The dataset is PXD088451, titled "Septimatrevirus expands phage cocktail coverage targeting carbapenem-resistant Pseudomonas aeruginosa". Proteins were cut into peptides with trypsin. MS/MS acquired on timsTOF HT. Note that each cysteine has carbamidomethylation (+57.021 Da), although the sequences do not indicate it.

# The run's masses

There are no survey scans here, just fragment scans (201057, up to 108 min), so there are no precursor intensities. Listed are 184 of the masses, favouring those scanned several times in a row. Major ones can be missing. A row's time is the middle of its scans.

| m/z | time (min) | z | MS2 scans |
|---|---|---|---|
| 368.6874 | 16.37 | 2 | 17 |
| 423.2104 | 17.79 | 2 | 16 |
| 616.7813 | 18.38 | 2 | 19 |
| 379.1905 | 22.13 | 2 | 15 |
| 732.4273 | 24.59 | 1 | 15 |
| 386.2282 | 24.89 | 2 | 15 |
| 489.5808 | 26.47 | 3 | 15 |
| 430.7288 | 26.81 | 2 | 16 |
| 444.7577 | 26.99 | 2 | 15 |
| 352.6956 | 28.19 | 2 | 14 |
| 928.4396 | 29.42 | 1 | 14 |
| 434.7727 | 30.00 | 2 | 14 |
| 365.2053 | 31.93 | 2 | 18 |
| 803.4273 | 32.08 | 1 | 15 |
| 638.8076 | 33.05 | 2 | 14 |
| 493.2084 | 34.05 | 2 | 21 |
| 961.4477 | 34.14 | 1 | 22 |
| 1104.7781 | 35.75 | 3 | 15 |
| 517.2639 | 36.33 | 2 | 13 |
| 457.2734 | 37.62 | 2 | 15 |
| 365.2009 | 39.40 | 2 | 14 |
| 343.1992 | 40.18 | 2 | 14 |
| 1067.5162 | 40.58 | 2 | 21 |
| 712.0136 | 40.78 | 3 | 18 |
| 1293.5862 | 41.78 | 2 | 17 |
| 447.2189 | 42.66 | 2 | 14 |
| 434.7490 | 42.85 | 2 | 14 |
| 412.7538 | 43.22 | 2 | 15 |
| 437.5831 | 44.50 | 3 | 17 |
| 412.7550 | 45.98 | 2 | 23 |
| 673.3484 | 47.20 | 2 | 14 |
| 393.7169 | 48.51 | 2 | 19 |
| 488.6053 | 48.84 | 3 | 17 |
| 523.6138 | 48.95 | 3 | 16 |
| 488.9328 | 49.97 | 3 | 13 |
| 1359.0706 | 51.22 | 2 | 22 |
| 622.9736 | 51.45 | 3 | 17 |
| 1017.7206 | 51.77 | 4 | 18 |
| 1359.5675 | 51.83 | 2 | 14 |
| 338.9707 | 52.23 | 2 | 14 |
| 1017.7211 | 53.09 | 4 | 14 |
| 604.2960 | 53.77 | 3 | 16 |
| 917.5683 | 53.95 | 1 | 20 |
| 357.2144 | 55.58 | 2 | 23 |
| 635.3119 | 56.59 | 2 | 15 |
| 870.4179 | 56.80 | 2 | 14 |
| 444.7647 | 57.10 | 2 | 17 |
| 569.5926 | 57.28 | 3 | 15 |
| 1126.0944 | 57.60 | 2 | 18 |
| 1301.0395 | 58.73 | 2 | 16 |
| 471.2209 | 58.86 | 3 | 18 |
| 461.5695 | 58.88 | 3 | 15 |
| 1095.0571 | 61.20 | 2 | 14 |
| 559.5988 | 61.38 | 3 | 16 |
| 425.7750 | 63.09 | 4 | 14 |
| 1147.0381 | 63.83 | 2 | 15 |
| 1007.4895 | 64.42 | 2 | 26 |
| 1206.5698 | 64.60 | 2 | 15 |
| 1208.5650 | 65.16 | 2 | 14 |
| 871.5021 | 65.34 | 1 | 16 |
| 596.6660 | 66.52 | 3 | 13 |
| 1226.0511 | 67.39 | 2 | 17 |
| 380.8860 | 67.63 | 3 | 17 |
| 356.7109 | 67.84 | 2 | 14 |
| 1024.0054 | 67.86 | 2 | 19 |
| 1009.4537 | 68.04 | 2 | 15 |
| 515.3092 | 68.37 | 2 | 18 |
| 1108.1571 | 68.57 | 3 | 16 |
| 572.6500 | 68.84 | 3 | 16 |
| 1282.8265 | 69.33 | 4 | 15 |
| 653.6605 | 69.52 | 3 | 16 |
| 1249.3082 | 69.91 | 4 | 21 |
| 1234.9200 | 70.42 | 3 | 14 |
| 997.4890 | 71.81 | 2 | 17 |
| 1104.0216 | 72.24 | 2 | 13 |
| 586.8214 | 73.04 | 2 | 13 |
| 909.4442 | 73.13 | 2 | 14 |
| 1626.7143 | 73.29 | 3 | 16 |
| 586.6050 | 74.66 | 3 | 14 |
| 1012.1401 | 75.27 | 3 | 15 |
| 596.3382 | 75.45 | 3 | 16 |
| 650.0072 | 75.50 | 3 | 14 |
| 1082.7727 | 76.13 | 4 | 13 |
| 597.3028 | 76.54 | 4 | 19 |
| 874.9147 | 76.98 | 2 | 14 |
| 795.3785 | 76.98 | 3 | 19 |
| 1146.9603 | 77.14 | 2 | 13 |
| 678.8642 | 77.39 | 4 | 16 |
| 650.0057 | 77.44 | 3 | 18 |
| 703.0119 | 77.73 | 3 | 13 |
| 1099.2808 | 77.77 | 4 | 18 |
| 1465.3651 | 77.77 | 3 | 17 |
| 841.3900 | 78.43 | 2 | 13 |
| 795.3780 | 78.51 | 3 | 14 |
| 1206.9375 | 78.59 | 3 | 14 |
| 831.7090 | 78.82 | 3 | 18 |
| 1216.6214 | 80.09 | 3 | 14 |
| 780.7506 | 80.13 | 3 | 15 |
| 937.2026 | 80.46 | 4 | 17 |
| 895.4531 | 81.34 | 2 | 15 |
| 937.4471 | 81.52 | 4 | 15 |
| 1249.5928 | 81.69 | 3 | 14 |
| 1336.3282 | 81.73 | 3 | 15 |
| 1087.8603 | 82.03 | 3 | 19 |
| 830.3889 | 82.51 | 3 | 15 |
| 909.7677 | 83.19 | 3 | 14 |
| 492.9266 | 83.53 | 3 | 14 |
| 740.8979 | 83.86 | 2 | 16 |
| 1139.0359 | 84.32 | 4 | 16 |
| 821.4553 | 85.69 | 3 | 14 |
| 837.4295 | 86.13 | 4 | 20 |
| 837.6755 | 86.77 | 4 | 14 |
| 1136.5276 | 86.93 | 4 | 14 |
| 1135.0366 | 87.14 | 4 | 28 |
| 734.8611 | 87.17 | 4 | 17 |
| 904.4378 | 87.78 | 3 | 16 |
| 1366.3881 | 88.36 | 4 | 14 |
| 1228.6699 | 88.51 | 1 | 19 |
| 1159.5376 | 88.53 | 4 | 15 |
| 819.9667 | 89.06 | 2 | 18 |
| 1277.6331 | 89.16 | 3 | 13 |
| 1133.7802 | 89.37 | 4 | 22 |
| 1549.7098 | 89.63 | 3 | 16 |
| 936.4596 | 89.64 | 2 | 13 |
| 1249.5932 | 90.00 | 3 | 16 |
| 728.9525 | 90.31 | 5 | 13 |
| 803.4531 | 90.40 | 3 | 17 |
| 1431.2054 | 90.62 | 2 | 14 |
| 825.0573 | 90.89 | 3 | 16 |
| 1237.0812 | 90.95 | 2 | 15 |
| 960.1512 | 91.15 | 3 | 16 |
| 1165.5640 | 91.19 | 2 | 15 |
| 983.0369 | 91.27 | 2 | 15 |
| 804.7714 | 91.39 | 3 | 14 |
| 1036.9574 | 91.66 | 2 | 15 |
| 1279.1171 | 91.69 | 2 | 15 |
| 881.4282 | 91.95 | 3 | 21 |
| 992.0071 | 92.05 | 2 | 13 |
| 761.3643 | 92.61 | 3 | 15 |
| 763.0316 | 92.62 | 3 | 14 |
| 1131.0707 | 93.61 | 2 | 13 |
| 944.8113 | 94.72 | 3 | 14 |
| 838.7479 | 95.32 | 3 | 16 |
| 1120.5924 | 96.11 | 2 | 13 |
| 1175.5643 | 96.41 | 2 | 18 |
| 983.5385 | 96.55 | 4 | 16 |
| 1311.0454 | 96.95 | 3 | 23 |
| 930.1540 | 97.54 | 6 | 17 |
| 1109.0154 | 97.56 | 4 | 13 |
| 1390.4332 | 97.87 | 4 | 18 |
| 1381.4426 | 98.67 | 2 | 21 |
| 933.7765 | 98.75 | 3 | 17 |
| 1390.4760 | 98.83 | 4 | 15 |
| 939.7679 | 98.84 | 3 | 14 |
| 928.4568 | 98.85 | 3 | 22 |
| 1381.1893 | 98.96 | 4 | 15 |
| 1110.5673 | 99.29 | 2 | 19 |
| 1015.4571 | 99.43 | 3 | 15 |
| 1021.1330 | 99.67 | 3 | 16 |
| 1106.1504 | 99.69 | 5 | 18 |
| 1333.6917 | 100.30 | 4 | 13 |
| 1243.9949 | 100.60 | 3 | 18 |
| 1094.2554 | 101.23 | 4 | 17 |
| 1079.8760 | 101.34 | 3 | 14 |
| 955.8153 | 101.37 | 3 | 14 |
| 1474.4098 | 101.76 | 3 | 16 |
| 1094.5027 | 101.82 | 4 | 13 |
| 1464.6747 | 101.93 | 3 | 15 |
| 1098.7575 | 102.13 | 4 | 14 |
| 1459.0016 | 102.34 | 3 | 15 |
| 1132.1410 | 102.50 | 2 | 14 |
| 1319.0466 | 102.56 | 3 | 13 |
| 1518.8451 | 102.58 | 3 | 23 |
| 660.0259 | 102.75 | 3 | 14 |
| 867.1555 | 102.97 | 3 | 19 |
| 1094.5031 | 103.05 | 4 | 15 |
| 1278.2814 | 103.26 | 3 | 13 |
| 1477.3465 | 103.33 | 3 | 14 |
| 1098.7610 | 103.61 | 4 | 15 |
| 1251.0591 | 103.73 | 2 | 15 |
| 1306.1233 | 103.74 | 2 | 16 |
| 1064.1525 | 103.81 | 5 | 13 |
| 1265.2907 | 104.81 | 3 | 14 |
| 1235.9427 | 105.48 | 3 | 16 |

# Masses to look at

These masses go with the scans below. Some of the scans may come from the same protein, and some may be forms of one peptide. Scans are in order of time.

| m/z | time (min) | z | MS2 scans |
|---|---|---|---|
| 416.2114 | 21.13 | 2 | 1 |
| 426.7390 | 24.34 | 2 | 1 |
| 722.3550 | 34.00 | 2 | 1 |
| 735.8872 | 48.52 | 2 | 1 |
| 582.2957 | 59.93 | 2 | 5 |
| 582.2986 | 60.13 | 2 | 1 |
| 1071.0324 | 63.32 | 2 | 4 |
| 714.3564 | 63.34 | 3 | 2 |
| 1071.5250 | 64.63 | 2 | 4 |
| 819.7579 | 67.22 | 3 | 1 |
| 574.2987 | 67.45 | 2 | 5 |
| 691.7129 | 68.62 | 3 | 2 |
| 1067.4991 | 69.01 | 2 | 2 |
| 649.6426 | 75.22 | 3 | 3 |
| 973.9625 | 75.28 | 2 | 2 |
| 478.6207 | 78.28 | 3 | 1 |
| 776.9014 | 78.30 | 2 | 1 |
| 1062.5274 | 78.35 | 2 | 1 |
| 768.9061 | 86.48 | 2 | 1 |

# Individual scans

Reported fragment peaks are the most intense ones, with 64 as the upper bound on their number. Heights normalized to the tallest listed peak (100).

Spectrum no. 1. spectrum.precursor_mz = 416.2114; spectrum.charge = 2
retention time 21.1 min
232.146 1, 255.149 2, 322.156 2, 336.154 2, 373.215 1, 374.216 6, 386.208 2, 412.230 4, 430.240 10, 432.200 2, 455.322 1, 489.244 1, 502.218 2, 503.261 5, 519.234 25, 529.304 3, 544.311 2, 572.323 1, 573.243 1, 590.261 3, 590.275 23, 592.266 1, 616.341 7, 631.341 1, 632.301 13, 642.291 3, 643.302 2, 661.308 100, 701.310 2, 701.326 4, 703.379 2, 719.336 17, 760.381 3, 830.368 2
Plausible peptides:
1. AVAASCPR: 0.95
Fragment matches: y(2)-NH3 at 255.149 | y(6)-H2O++ at 322.156 | y(3) at 432.200 | y(4) at 519.234 | y(5)-NH3 at 573.243 | y(5) at 590.275 | y(6)-H2O at 643.302 | y(6) at 661.308 | y(7) at 760.381

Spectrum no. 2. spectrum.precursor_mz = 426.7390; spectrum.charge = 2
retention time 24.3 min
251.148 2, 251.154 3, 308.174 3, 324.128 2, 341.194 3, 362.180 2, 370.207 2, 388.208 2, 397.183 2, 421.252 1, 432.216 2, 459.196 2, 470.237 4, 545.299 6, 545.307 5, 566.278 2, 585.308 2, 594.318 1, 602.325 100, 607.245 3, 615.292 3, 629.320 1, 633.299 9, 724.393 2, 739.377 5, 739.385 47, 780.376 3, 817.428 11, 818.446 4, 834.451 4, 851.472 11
Plausible peptides:
1. LHGLQER: 0.95
Fragment matches: b(2) at 251.148 | b(3) at 308.174 | b(4) at 421.252 | y(3) at 432.216 | y(4) at 545.307 | y(5)-NH3 at 585.308 | y(5) at 602.325 | y(6) at 739.385

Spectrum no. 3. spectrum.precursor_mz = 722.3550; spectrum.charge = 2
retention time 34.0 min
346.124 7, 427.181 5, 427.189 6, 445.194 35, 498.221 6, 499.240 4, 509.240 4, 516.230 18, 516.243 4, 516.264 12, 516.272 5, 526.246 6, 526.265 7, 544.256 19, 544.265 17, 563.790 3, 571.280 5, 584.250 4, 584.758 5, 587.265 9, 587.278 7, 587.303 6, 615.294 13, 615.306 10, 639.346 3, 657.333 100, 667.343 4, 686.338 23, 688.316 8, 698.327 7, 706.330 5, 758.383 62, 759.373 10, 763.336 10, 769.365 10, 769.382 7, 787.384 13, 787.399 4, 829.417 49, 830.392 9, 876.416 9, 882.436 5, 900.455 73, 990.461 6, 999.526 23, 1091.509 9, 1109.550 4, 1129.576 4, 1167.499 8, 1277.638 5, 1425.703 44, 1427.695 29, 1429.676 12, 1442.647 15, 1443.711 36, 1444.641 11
Plausible peptides:
1. VSEEVAATPGQEAR: 0.90
Fragment matches: internal SEE at 346.124 | b(4)-H2O at 427.181 | b(4) at 445.194 | a(5) at 516.264 | b(5)-H2O at 526.246 | b(5) at 544.265 | a(6) at 587.303 | b(6) at 615.294 | y(6) at 657.333 | b(7) at 686.338 | y(7) at 758.383 | b(8) at 787.384 | y(8) at 829.417 | y(9) at 900.455 | y(10) at 999.526 | precursor at 1443.711

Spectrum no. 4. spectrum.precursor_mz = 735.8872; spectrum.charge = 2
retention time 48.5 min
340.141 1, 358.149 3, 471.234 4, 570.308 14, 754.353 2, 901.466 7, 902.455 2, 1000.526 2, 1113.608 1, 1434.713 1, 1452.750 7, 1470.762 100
Plausible peptides:
1. HGYLVPQTGELEK: 0.90
Fragment matches: b(3)-H2O at 340.141 | b(3) at 358.149 | b(4) at 471.234 | b(5) at 570.308 | y(8) at 901.466 | y(9) at 1000.526 | y(10) at 1113.608 | precursor at 1470.762

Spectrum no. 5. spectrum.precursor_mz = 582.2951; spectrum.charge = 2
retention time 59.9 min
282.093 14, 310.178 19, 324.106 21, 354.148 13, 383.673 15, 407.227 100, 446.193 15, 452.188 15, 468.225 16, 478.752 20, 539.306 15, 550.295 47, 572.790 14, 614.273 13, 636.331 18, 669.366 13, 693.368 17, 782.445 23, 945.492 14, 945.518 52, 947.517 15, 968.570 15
Plausible peptides:
1. AM[Oxidation]YLYVPYK: 0.99
Fragment matches: y(2) at 310.178 | a(3) at 354.148 | y(3) at 407.227 | precursor-CH4SO++ at 550.295 | y(5) at 669.366 | b(6)-CH4SO at 693.368 | y(6) at 782.445 | y(7) at 945.518

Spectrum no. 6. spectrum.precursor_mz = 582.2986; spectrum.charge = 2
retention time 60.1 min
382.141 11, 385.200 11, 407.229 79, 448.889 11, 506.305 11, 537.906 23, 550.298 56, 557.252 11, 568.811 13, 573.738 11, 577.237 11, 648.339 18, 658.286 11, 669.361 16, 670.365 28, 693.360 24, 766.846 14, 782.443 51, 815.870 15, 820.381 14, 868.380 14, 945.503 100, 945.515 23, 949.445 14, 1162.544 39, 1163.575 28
The same precursor as scan 5 and at about the same time. The peaks in common include that scan's y(3), y(5), y(6) and y(7).
Plausible peptides:
1. AM[Oxidation]YLYVPYK: 0.99
Fragment matches: b(3) at 382.141 | y(3) at 407.229 | y(4) at 506.305 | b(5) at 658.286 | y(5) at 669.361 | b(6)-CH4SO at 693.360 | y(6) at 782.443 | y(7) at 945.503 | precursor at 1163.575

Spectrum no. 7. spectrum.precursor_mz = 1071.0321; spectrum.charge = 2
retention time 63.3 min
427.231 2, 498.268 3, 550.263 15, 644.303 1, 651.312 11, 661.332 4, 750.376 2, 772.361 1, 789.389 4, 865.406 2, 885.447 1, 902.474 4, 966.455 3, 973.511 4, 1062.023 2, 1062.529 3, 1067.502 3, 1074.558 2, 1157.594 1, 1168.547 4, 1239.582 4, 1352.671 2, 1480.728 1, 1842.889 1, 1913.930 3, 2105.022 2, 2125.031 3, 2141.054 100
Plausible peptides:
1. LNAQAYQLATTTDVTPYDR: 0.99
Fragment matches: b(4) at 427.231 | b(5) at 498.268 | y(4) at 550.263 | b(6)-NH3 at 644.303 | y(5) at 651.312 | b(6) at 661.332 | y(6) at 750.376 | b(7)-NH3 at 772.361 | b(7) at 789.389 | y(7) at 865.406 | b(8)-NH3 at 885.447 | b(8) at 902.474 | y(8) at 966.455 | b(9) at 973.511 | precursor-H2O++ at 1062.023 | precursor-H2O++ M+1 at 1062.529 | y(9) at 1067.502 | b(10) at 1074.558 | b(11)-H2O at 1157.594 | y(10) at 1168.547 | y(11) at 1239.582 | y(12) at 1352.671 | y(13) at 1480.728 | y(16) at 1842.889 | y(17) at 1913.930 | precursor at 2141.054

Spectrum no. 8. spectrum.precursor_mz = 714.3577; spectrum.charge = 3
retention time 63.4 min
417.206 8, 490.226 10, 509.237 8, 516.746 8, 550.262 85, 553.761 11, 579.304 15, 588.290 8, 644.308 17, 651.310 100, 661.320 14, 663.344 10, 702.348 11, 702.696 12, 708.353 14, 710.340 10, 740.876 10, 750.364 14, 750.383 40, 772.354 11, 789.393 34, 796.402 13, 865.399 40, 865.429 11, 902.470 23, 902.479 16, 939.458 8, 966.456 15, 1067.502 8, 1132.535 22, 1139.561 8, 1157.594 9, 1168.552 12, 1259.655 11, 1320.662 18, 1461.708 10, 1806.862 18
Same neutral mass as scan 7, at another charge and at about the same time. The peaks in common include scan 7's b(8), y(4), y(5), y(6), y(7), y(8), y(9) and y(10).
Plausible peptides:
1. LNAQAYQLATTTDVTPYDR: 0.99
Fragment matches: y(4) at 550.262 | b(6)-NH3 at 644.308 | y(5) at 651.310 | b(6) at 661.320 | precursor-H2O+++ at 708.353 | y(13)++ at 740.876 | y(6) at 750.383 | b(7)-NH3 at 772.354 | b(7) at 789.393 | y(7) at 865.399 | b(8) at 902.470 | y(8) at 966.456 | y(9) at 1067.502 | b(11)-H2O at 1157.594 | y(10) at 1168.552

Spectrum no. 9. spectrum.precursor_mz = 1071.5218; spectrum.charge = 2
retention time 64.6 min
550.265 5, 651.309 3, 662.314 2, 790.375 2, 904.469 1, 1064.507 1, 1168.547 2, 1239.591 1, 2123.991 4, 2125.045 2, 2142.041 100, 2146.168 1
Against scan 8, the neutral mass is about 0.98 Da heavier. Shared peaks include scan 8's y(4), y(5) and y(10). Shifted by that mass: that scan's b(6) to 662.314, b(7) to 790.375.
Plausible peptides:
1. LN[Deamidated]AQAYQLATTTDVTPYDR: 0.70
2. LNAQ[Deamidated]AYQLATTTDVTPYDR: 0.15
3. something else: 0.15
Fragment matches for the leading candidate: y(4) at 550.265 | y(5) at 651.309 | b(6) at 662.314 | b(7) at 790.375 | y(10) at 1168.547 | y(11) at 1239.591 | precursor at 2142.041

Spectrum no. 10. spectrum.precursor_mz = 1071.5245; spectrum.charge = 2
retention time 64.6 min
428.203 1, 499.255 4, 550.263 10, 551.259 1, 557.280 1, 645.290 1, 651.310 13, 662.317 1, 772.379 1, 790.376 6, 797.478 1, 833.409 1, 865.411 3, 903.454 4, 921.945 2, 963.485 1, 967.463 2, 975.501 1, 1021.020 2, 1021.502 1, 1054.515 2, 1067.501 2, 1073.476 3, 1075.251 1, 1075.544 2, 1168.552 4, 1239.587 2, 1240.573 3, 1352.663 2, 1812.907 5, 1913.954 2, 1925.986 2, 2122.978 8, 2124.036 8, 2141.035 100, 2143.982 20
Compared with scan 8, this peptide measures about 0.98 Da heavier. The peaks in common include that scan's y(4), y(5), y(7), y(9) and y(10). Moved by the same mass: scan 8's b(6) to 662.317, b(7) to 790.376, b(8) to 903.454.
Plausible peptides:
1. LN[Deamidated]AQAYQLATTTDVTPYDR: 0.95
Fragment matches: b(5) at 499.255 | y(4) at 550.263 | b(6)-NH3 at 645.290 | y(5) at 651.310 | b(6) at 662.317 | b(7) at 790.376 | y(7) at 865.411 | b(8) at 903.454 | y(16)++ at 921.945 | y(9) at 1067.501 | b(10) at 1075.544 | y(10) at 1168.552 | y(11) at 1239.587 | y(12) at 1352.663

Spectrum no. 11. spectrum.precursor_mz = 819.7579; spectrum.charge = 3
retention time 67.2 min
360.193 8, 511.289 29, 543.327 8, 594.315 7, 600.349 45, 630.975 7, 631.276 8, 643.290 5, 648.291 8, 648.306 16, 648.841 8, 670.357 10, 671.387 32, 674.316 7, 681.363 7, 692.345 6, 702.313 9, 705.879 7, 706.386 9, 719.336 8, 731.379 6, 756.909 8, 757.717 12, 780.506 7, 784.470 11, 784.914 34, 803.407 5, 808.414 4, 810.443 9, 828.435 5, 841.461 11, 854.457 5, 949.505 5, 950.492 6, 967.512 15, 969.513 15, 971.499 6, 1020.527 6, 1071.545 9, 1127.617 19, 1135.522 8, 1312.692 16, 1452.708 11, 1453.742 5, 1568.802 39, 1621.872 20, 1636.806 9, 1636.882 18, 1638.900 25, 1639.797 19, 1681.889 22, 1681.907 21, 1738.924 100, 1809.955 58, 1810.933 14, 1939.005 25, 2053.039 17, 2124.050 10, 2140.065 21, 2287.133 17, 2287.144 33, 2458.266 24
Plausible peptides:
1. GIFSNEAGLGTAGIAQAAGTTHSAVR: 0.90
Fragment matches: b(6)-NH3 at 631.276 | b(6) at 648.306 | y(6) at 670.357 | b(7)-NH3 at 702.313 | y(15)++ at 705.879 | y(15)++ M+1 at 706.386 | b(7) at 719.336 | y(17)++ at 784.914 | y(8) at 828.435 | y(18)++ at 841.461 | y(17) at 1568.802 | y(18) at 1681.889 | y(19) at 1738.924 | y(20) at 1809.955 | y(21) at 1939.005 | y(22) at 2053.039 | y(23) at 2140.065 | y(24) at 2287.144

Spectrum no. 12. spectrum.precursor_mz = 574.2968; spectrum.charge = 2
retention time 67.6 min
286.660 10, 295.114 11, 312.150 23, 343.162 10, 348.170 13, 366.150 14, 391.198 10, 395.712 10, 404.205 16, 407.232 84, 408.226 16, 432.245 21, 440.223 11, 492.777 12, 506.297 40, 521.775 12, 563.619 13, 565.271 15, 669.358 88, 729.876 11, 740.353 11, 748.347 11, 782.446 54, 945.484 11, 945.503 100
Against scan 5, this peptide measures about 16.00 Da lighter. Recurring here: that scan's y(3), y(5), y(6) and y(7).
Plausible peptides:
1. AMYLYVPYK: 0.99
Fragment matches: internal MY at 295.114 | b(3) at 366.150 | y(3) at 407.232 | y(4) at 506.297 | y(5) at 669.358 | y(6) at 782.446 | y(7) at 945.503

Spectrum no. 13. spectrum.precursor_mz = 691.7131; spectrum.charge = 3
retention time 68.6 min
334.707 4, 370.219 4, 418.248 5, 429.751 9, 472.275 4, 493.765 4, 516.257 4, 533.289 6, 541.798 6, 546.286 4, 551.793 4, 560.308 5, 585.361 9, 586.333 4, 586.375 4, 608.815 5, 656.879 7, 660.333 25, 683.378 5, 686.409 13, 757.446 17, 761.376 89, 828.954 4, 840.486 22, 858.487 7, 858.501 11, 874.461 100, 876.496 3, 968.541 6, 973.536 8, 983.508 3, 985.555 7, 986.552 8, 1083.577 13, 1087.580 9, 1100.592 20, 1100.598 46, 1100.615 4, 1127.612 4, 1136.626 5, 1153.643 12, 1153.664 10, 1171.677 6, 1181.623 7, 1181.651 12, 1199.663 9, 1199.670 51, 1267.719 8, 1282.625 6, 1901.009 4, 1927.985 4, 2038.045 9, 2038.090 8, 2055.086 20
Plausible peptides:
1. KITELTATQNVITNELER: 0.99
Fragment matches: b(6)-H2O++ at 334.707 | b(7)-H2O++ at 370.219 | b(8)++ at 429.751 | b(4) at 472.275 | b(10)-H2O++ at 541.798 | y(4) at 546.286 | b(5) at 585.361 | b(12)++ at 656.879 | y(5) at 660.333 | b(6) at 686.409 | b(7) at 757.446 | y(6) at 761.376 | b(15)++ at 828.954 | b(8)-H2O at 840.486 | b(8) at 858.487 | y(7) at 874.461 | b(9)-H2O at 968.541 | y(8) at 973.536 | b(9) at 986.552 | b(10)-NH3 at 1083.577 | y(9) at 1087.580 | b(10) at 1100.592 | a(11) at 1171.677 | b(11)-H2O at 1181.651 | b(11) at 1199.663 | y(17)-NH3 at 1927.985

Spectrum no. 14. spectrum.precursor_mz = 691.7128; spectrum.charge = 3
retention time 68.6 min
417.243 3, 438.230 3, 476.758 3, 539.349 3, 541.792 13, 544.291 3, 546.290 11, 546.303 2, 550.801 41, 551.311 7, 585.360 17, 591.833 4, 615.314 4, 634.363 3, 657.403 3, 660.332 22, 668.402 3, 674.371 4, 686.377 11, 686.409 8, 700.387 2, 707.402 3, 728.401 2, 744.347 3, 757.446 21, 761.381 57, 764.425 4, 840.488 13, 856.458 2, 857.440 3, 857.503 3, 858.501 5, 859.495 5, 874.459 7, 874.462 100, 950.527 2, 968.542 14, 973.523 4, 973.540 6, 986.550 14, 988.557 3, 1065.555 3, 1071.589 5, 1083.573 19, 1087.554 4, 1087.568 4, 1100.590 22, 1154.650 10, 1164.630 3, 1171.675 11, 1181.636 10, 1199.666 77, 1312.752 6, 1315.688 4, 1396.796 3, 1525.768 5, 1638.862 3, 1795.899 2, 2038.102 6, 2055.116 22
The same precursor as scan 13 and at about the same time. Shared peaks include scan 13's b(10), b(11), y(4), y(5), y(6), y(7), y(8) and y(9).
Plausible peptides:
1. KITELTATQNVITNELER: 0.99
Fragment matches: y(3) at 417.243 | b(10)-H2O++ at 541.792 | y(9)++ at 544.291 | y(4) at 546.290 | b(10)++ at 550.801 | b(5) at 585.360 | y(5) at 660.332 | b(6)-H2O at 668.402 | b(6) at 686.409 | b(13)++ at 707.402 | y(6)-NH3 at 744.347 | b(7) at 757.446 | y(6) at 761.381 | b(14)++ at 764.425 | b(8)-H2O at 840.488 | y(7)-H2O at 856.458 | y(7)-NH3 at 857.440 | b(8) at 858.501 | y(7) at 874.462 | b(9)-H2O at 968.542 | y(8) at 973.523 | b(9) at 986.550 | b(10)-NH3 at 1083.573 | y(9) at 1087.568 | b(10) at 1100.590 | a(11) at 1171.675 | b(11) at 1199.666 | b(12) at 1312.752 | b(15)-H2O at 1638.862

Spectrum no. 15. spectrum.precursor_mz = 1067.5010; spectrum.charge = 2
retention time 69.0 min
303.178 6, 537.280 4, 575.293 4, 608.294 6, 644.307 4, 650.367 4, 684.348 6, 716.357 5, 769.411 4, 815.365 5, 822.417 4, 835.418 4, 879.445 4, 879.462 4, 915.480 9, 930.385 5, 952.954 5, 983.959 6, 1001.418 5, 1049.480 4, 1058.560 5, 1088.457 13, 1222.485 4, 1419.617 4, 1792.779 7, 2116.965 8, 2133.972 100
Plausible peptides:
1. ETLQATASLMSADDYYAGAR: 0.90
Fragment matches: y(3) at 303.178 | y(5) at 537.280 | y(7) at 815.365 | b(9) at 915.480 | y(8) at 930.385 | y(9) at 1001.418 | y(10) at 1088.457 | y(13) at 1419.617 | precursor at 2133.972

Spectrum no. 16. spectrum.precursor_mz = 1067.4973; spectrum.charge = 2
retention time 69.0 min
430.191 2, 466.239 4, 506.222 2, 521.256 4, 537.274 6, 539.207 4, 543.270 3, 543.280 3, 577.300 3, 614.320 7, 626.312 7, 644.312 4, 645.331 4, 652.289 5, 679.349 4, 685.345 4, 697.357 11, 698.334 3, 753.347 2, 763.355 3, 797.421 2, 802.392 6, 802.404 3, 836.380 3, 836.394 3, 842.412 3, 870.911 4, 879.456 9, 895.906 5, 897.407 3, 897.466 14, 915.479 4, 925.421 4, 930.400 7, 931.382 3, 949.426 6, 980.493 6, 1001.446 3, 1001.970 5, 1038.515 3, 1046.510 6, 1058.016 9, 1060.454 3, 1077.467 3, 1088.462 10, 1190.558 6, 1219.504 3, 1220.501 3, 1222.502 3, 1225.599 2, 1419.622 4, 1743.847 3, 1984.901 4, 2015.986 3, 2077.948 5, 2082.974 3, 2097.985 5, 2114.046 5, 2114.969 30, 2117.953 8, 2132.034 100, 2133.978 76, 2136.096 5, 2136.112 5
The same precursor as scan 15 and at about the same time. The peaks in common include scan 15's b(9), y(5), y(8), y(10) and y(13).
Plausible peptides:
1. ETLQATASLMSADDYYAGAR: 0.90
Fragment matches: y(5) at 537.274 | b(5) at 543.280 | b(6)-H2O at 626.312 | b(7)-H2O at 697.357 | b(7)-NH3 at 698.334 | b(8) at 802.392 | y(17)++ at 895.906 | b(9)-H2O at 897.466 | b(9) at 915.479 | y(8) at 930.400 | y(9) at 1001.446 | b(10) at 1046.510 | y(10) at 1088.462 | y(11) at 1219.504 | y(11) M+1 at 1220.501 | y(13) at 1419.622 | precursor at 2133.978

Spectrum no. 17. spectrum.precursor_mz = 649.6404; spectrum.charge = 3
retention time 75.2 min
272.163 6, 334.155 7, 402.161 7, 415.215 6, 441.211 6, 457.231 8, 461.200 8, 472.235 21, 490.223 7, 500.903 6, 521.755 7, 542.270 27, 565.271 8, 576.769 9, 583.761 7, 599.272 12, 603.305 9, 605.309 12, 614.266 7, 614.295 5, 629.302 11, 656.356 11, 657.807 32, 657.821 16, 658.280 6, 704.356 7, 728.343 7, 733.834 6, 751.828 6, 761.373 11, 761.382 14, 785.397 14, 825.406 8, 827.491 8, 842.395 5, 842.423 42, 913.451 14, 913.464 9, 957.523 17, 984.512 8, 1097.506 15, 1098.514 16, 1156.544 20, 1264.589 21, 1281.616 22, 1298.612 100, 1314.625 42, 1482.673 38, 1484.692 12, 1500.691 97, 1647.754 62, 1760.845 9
Plausible peptides:
1. ADLFWGTGDAAGELAGHMK: 0.99
Fragment matches: a(3) at 272.163 | internal FW at 334.155 | y(3) at 415.215 | y(9)++ at 457.231 | y(4) at 472.235 | y(13)++ at 629.302 | y(6) at 656.356 | y(14)++ at 657.807 | y(7) at 785.397 | y(8)-NH3 at 825.406 | y(8) at 842.423 | y(9) at 913.451 | y(10) at 984.512 | y(12) at 1156.544 | y(14) at 1314.625 | y(15)-H2O at 1482.673 | y(15) at 1500.691 | y(16) at 1647.754 | y(17) at 1760.845
Another precursor seems to contribute: TIVRGELGMMVGTLEEGR, charge 3, m/z 650.00; its peaks: y(4) at 490.223 | y(6) at 704.356 | y(7) at 761.382 | b(9) at 957.523

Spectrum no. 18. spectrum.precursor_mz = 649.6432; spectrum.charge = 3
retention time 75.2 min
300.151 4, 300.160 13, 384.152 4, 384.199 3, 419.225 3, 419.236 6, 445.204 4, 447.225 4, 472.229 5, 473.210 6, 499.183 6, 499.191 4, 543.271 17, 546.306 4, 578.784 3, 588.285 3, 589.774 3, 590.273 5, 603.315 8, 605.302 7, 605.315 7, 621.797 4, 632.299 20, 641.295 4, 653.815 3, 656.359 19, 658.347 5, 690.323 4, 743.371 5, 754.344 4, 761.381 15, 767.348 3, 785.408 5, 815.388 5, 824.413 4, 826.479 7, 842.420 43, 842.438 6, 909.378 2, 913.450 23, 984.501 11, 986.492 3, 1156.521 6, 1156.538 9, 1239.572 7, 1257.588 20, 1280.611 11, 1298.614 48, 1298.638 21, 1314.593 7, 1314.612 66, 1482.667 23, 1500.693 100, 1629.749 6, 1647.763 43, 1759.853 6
Same precursor as scan 17 and at about the same time. The peaks in common include scan 17's y(7), y(8), y(9), y(10), y(12), y(14), y(15) and y(16).
Plausible peptides:
1. ADLFWGTGDAAGELAGHMK: 0.99
Fragment matches: b(3) at 300.160 | y(7)-H2O++ at 384.199 | b(4) at 447.225 | y(4) at 472.229 | y(5) at 543.271 | y(12)++ at 578.784 | y(6) at 656.359 | b(6) at 690.323 | y(7) at 785.408 | y(16)-H2O++ at 815.388 | y(8)-H2O at 824.413 | y(8) at 842.420 | y(9) at 913.450 | y(10) at 984.501 | y(12) at 1156.538 | y(13)-H2O at 1239.572 | y(13) at 1257.588 | y(14) at 1314.612 | y(15)-H2O at 1482.667 | y(15) at 1500.693 | y(16)-H2O at 1629.749 | y(16) at 1647.763

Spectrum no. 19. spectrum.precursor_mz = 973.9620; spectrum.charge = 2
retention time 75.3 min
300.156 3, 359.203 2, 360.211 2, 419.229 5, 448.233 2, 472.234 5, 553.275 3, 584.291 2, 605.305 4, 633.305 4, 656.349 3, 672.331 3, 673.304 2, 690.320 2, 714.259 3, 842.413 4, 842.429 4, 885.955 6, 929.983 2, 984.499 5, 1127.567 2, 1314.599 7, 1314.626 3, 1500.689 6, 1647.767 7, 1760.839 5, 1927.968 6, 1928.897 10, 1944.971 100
The same neutral mass as scan 18, in a different charge state and at about the same time. Shared peaks include that scan's b(6), y(4), y(6), y(8), y(10), y(14), y(15) and y(16).
Plausible peptides:
1. ADLFWGTGDAAGELAGHMK: 0.99
Fragment matches: b(3) at 300.156 | y(9)-H2O++ at 448.233 | y(4) at 472.234 | a(5) at 605.305 | b(5) at 633.305 | y(6) at 656.349 | b(6) at 690.320 | y(8) at 842.413 | y(10) at 984.499 | y(14) at 1314.599 | y(15) at 1500.689 | y(16) at 1647.767 | y(17) at 1760.839

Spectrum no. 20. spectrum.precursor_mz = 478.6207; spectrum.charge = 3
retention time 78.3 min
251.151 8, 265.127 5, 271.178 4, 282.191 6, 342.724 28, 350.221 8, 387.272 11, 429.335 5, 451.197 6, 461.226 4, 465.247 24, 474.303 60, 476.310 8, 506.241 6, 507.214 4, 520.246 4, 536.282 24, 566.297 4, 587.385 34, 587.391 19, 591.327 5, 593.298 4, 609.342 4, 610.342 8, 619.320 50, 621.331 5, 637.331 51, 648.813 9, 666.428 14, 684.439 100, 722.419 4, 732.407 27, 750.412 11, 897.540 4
Plausible peptides:
1. LHVDATLPLSVLR: 0.99
Fragment matches: b(2) at 251.151 | y(2)-NH3 at 271.178 | y(6)++ at 342.724 | b(3) at 350.221 | y(3) at 387.272 | b(4) at 465.247 | y(4) at 474.303 | y(9)-H2O++ at 476.310 | b(5) at 536.282 | y(5) at 587.385 | b(6)-H2O at 619.320 | b(6) at 637.331 | y(6)-H2O at 666.428 | y(6) at 684.439 | a(7) at 722.419 | b(7)-H2O at 732.407 | b(7) at 750.412

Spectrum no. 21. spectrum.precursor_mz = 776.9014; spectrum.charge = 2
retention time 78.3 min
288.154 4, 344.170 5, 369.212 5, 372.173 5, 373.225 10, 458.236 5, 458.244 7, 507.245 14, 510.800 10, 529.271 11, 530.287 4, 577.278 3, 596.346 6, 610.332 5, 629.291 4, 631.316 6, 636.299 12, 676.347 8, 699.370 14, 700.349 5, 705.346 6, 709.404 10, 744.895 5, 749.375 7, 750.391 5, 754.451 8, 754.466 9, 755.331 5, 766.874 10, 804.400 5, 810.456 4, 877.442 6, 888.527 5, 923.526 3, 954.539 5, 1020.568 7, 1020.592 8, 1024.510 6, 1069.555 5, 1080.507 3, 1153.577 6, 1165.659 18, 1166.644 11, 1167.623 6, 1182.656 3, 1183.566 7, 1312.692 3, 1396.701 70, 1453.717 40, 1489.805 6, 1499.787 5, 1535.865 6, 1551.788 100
Plausible peptides:
1. VGPFGAFQLGADM[Oxidation]VK: 0.99
Fragment matches: b(5) at 458.244 | b(6) at 529.271 | y(6) at 636.299 | b(7) at 676.347 | precursor-CH4SO++ at 744.895 | y(7) at 749.375 | b(8) at 804.400 | y(8) at 877.442 | y(9) at 1024.510 | y(13) at 1396.701 | y(14) at 1453.717

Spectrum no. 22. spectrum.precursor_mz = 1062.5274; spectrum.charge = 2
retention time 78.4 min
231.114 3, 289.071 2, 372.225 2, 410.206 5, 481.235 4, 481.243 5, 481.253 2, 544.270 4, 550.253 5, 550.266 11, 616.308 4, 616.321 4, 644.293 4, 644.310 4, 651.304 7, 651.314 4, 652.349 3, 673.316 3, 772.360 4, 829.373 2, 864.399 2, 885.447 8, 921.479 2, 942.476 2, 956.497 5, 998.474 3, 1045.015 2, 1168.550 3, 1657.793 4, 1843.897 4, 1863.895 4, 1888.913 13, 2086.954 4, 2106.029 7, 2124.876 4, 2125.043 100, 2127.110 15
Plausible peptides:
1. LN[Ammonia-loss]AQAYQLATTTDVTPYDR: 0.25
2. LNAQ[Ammonia-loss]AYQLATTTDVTPYDR: 0.10
3. something else: 0.65
Fragment matches for the leading candidate: b(4) at 410.206 | b(5) at 481.243 | y(4) at 550.266 | b(6) at 644.310 | y(5) at 651.314 | b(7) at 772.360 | b(8) at 885.447 | b(9) at 956.497 | y(10) at 1168.550

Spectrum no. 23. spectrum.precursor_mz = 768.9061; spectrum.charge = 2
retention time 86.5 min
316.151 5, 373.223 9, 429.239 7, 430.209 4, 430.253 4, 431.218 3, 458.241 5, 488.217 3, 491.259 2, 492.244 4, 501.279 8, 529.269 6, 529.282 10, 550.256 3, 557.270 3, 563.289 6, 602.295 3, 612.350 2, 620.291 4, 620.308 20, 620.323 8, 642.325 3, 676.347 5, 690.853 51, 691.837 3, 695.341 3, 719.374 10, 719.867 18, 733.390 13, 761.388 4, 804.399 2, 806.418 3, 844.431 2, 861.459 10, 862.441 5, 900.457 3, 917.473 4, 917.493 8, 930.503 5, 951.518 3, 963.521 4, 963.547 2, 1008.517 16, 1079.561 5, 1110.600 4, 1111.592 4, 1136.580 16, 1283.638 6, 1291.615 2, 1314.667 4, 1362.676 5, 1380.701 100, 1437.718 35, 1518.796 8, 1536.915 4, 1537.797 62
Relative to scan 21, this peptide measures about 15.99 Da lighter. Recurring here: scan 21's b(5), b(6), b(7) and b(8). Moved by the same mass: scan 21's y(6) to 620.308, y(7) to 733.390, y(8) to 861.459, y(9) to 1008.517, y(13) to 1380.701.
Plausible peptides:
1. VGPFGAFQLGADMVK: 0.90
Fragment matches: b(5) at 458.241 | y(4) at 492.244 | a(6) at 501.279 | b(6) at 529.282 | y(5) at 563.289 | y(6)-H2O at 602.295 | y(6) at 620.308 | y(12)++ at 642.325 | b(7) at 676.347 | y(13)++ at 690.853 | y(14)++ at 719.374 | y(7) at 733.390 | b(8) at 804.399 | y(8)-NH3 at 844.431 | y(8) at 861.459 | b(9)-NH3 at 900.457 | b(9) at 917.493 | y(9) at 1008.517 | y(10) at 1079.561 | y(11) at 1136.580 | y(12) at 1283.638 | b(13) at 1291.615 | y(13)-H2O at 1362.676 | y(13) at 1380.701 | y(14) at 1437.718

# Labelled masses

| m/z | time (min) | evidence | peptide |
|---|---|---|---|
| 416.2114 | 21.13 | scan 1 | AVAASCPR |
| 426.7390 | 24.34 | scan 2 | LHGLQER |
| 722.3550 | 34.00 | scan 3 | VSEEVAATPGQEAR |
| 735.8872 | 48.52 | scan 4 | HGYLVPQTGELEK |
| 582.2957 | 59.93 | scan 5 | AM[Oxidation]YLYVPYK |
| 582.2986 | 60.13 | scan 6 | AM[Oxidation]YLYVPYK |
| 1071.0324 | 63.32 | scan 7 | LNAQAYQLATTTDVTPYDR |
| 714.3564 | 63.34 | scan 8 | LNAQAYQLATTTDVTPYDR |
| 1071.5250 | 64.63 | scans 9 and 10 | LN[Deamidated]AQAYQLATTTDVTPYDR |
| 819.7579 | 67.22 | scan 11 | GIFSNEAGLGTAGIAQAAGTTHSAVR |
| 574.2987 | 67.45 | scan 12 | AMYLYVPYK |
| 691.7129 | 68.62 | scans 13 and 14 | KITELTATQNVITNELER |
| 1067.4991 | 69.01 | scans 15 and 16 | ETLQATASLMSADDYYAGAR |
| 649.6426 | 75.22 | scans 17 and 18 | ADLFWGTGDAAGELAGHMK |
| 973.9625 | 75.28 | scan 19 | ADLFWGTGDAAGELAGHMK |
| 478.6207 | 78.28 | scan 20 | LHVDATLPLSVLR |
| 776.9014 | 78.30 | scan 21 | VGPFGAFQLGADM[Oxidation]VK |
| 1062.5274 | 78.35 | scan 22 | LN[Ammonia-loss]AQAYQLATTTDVTPYDR (only a guess) |
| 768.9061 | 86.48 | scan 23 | VGPFGAFQLGADMVK |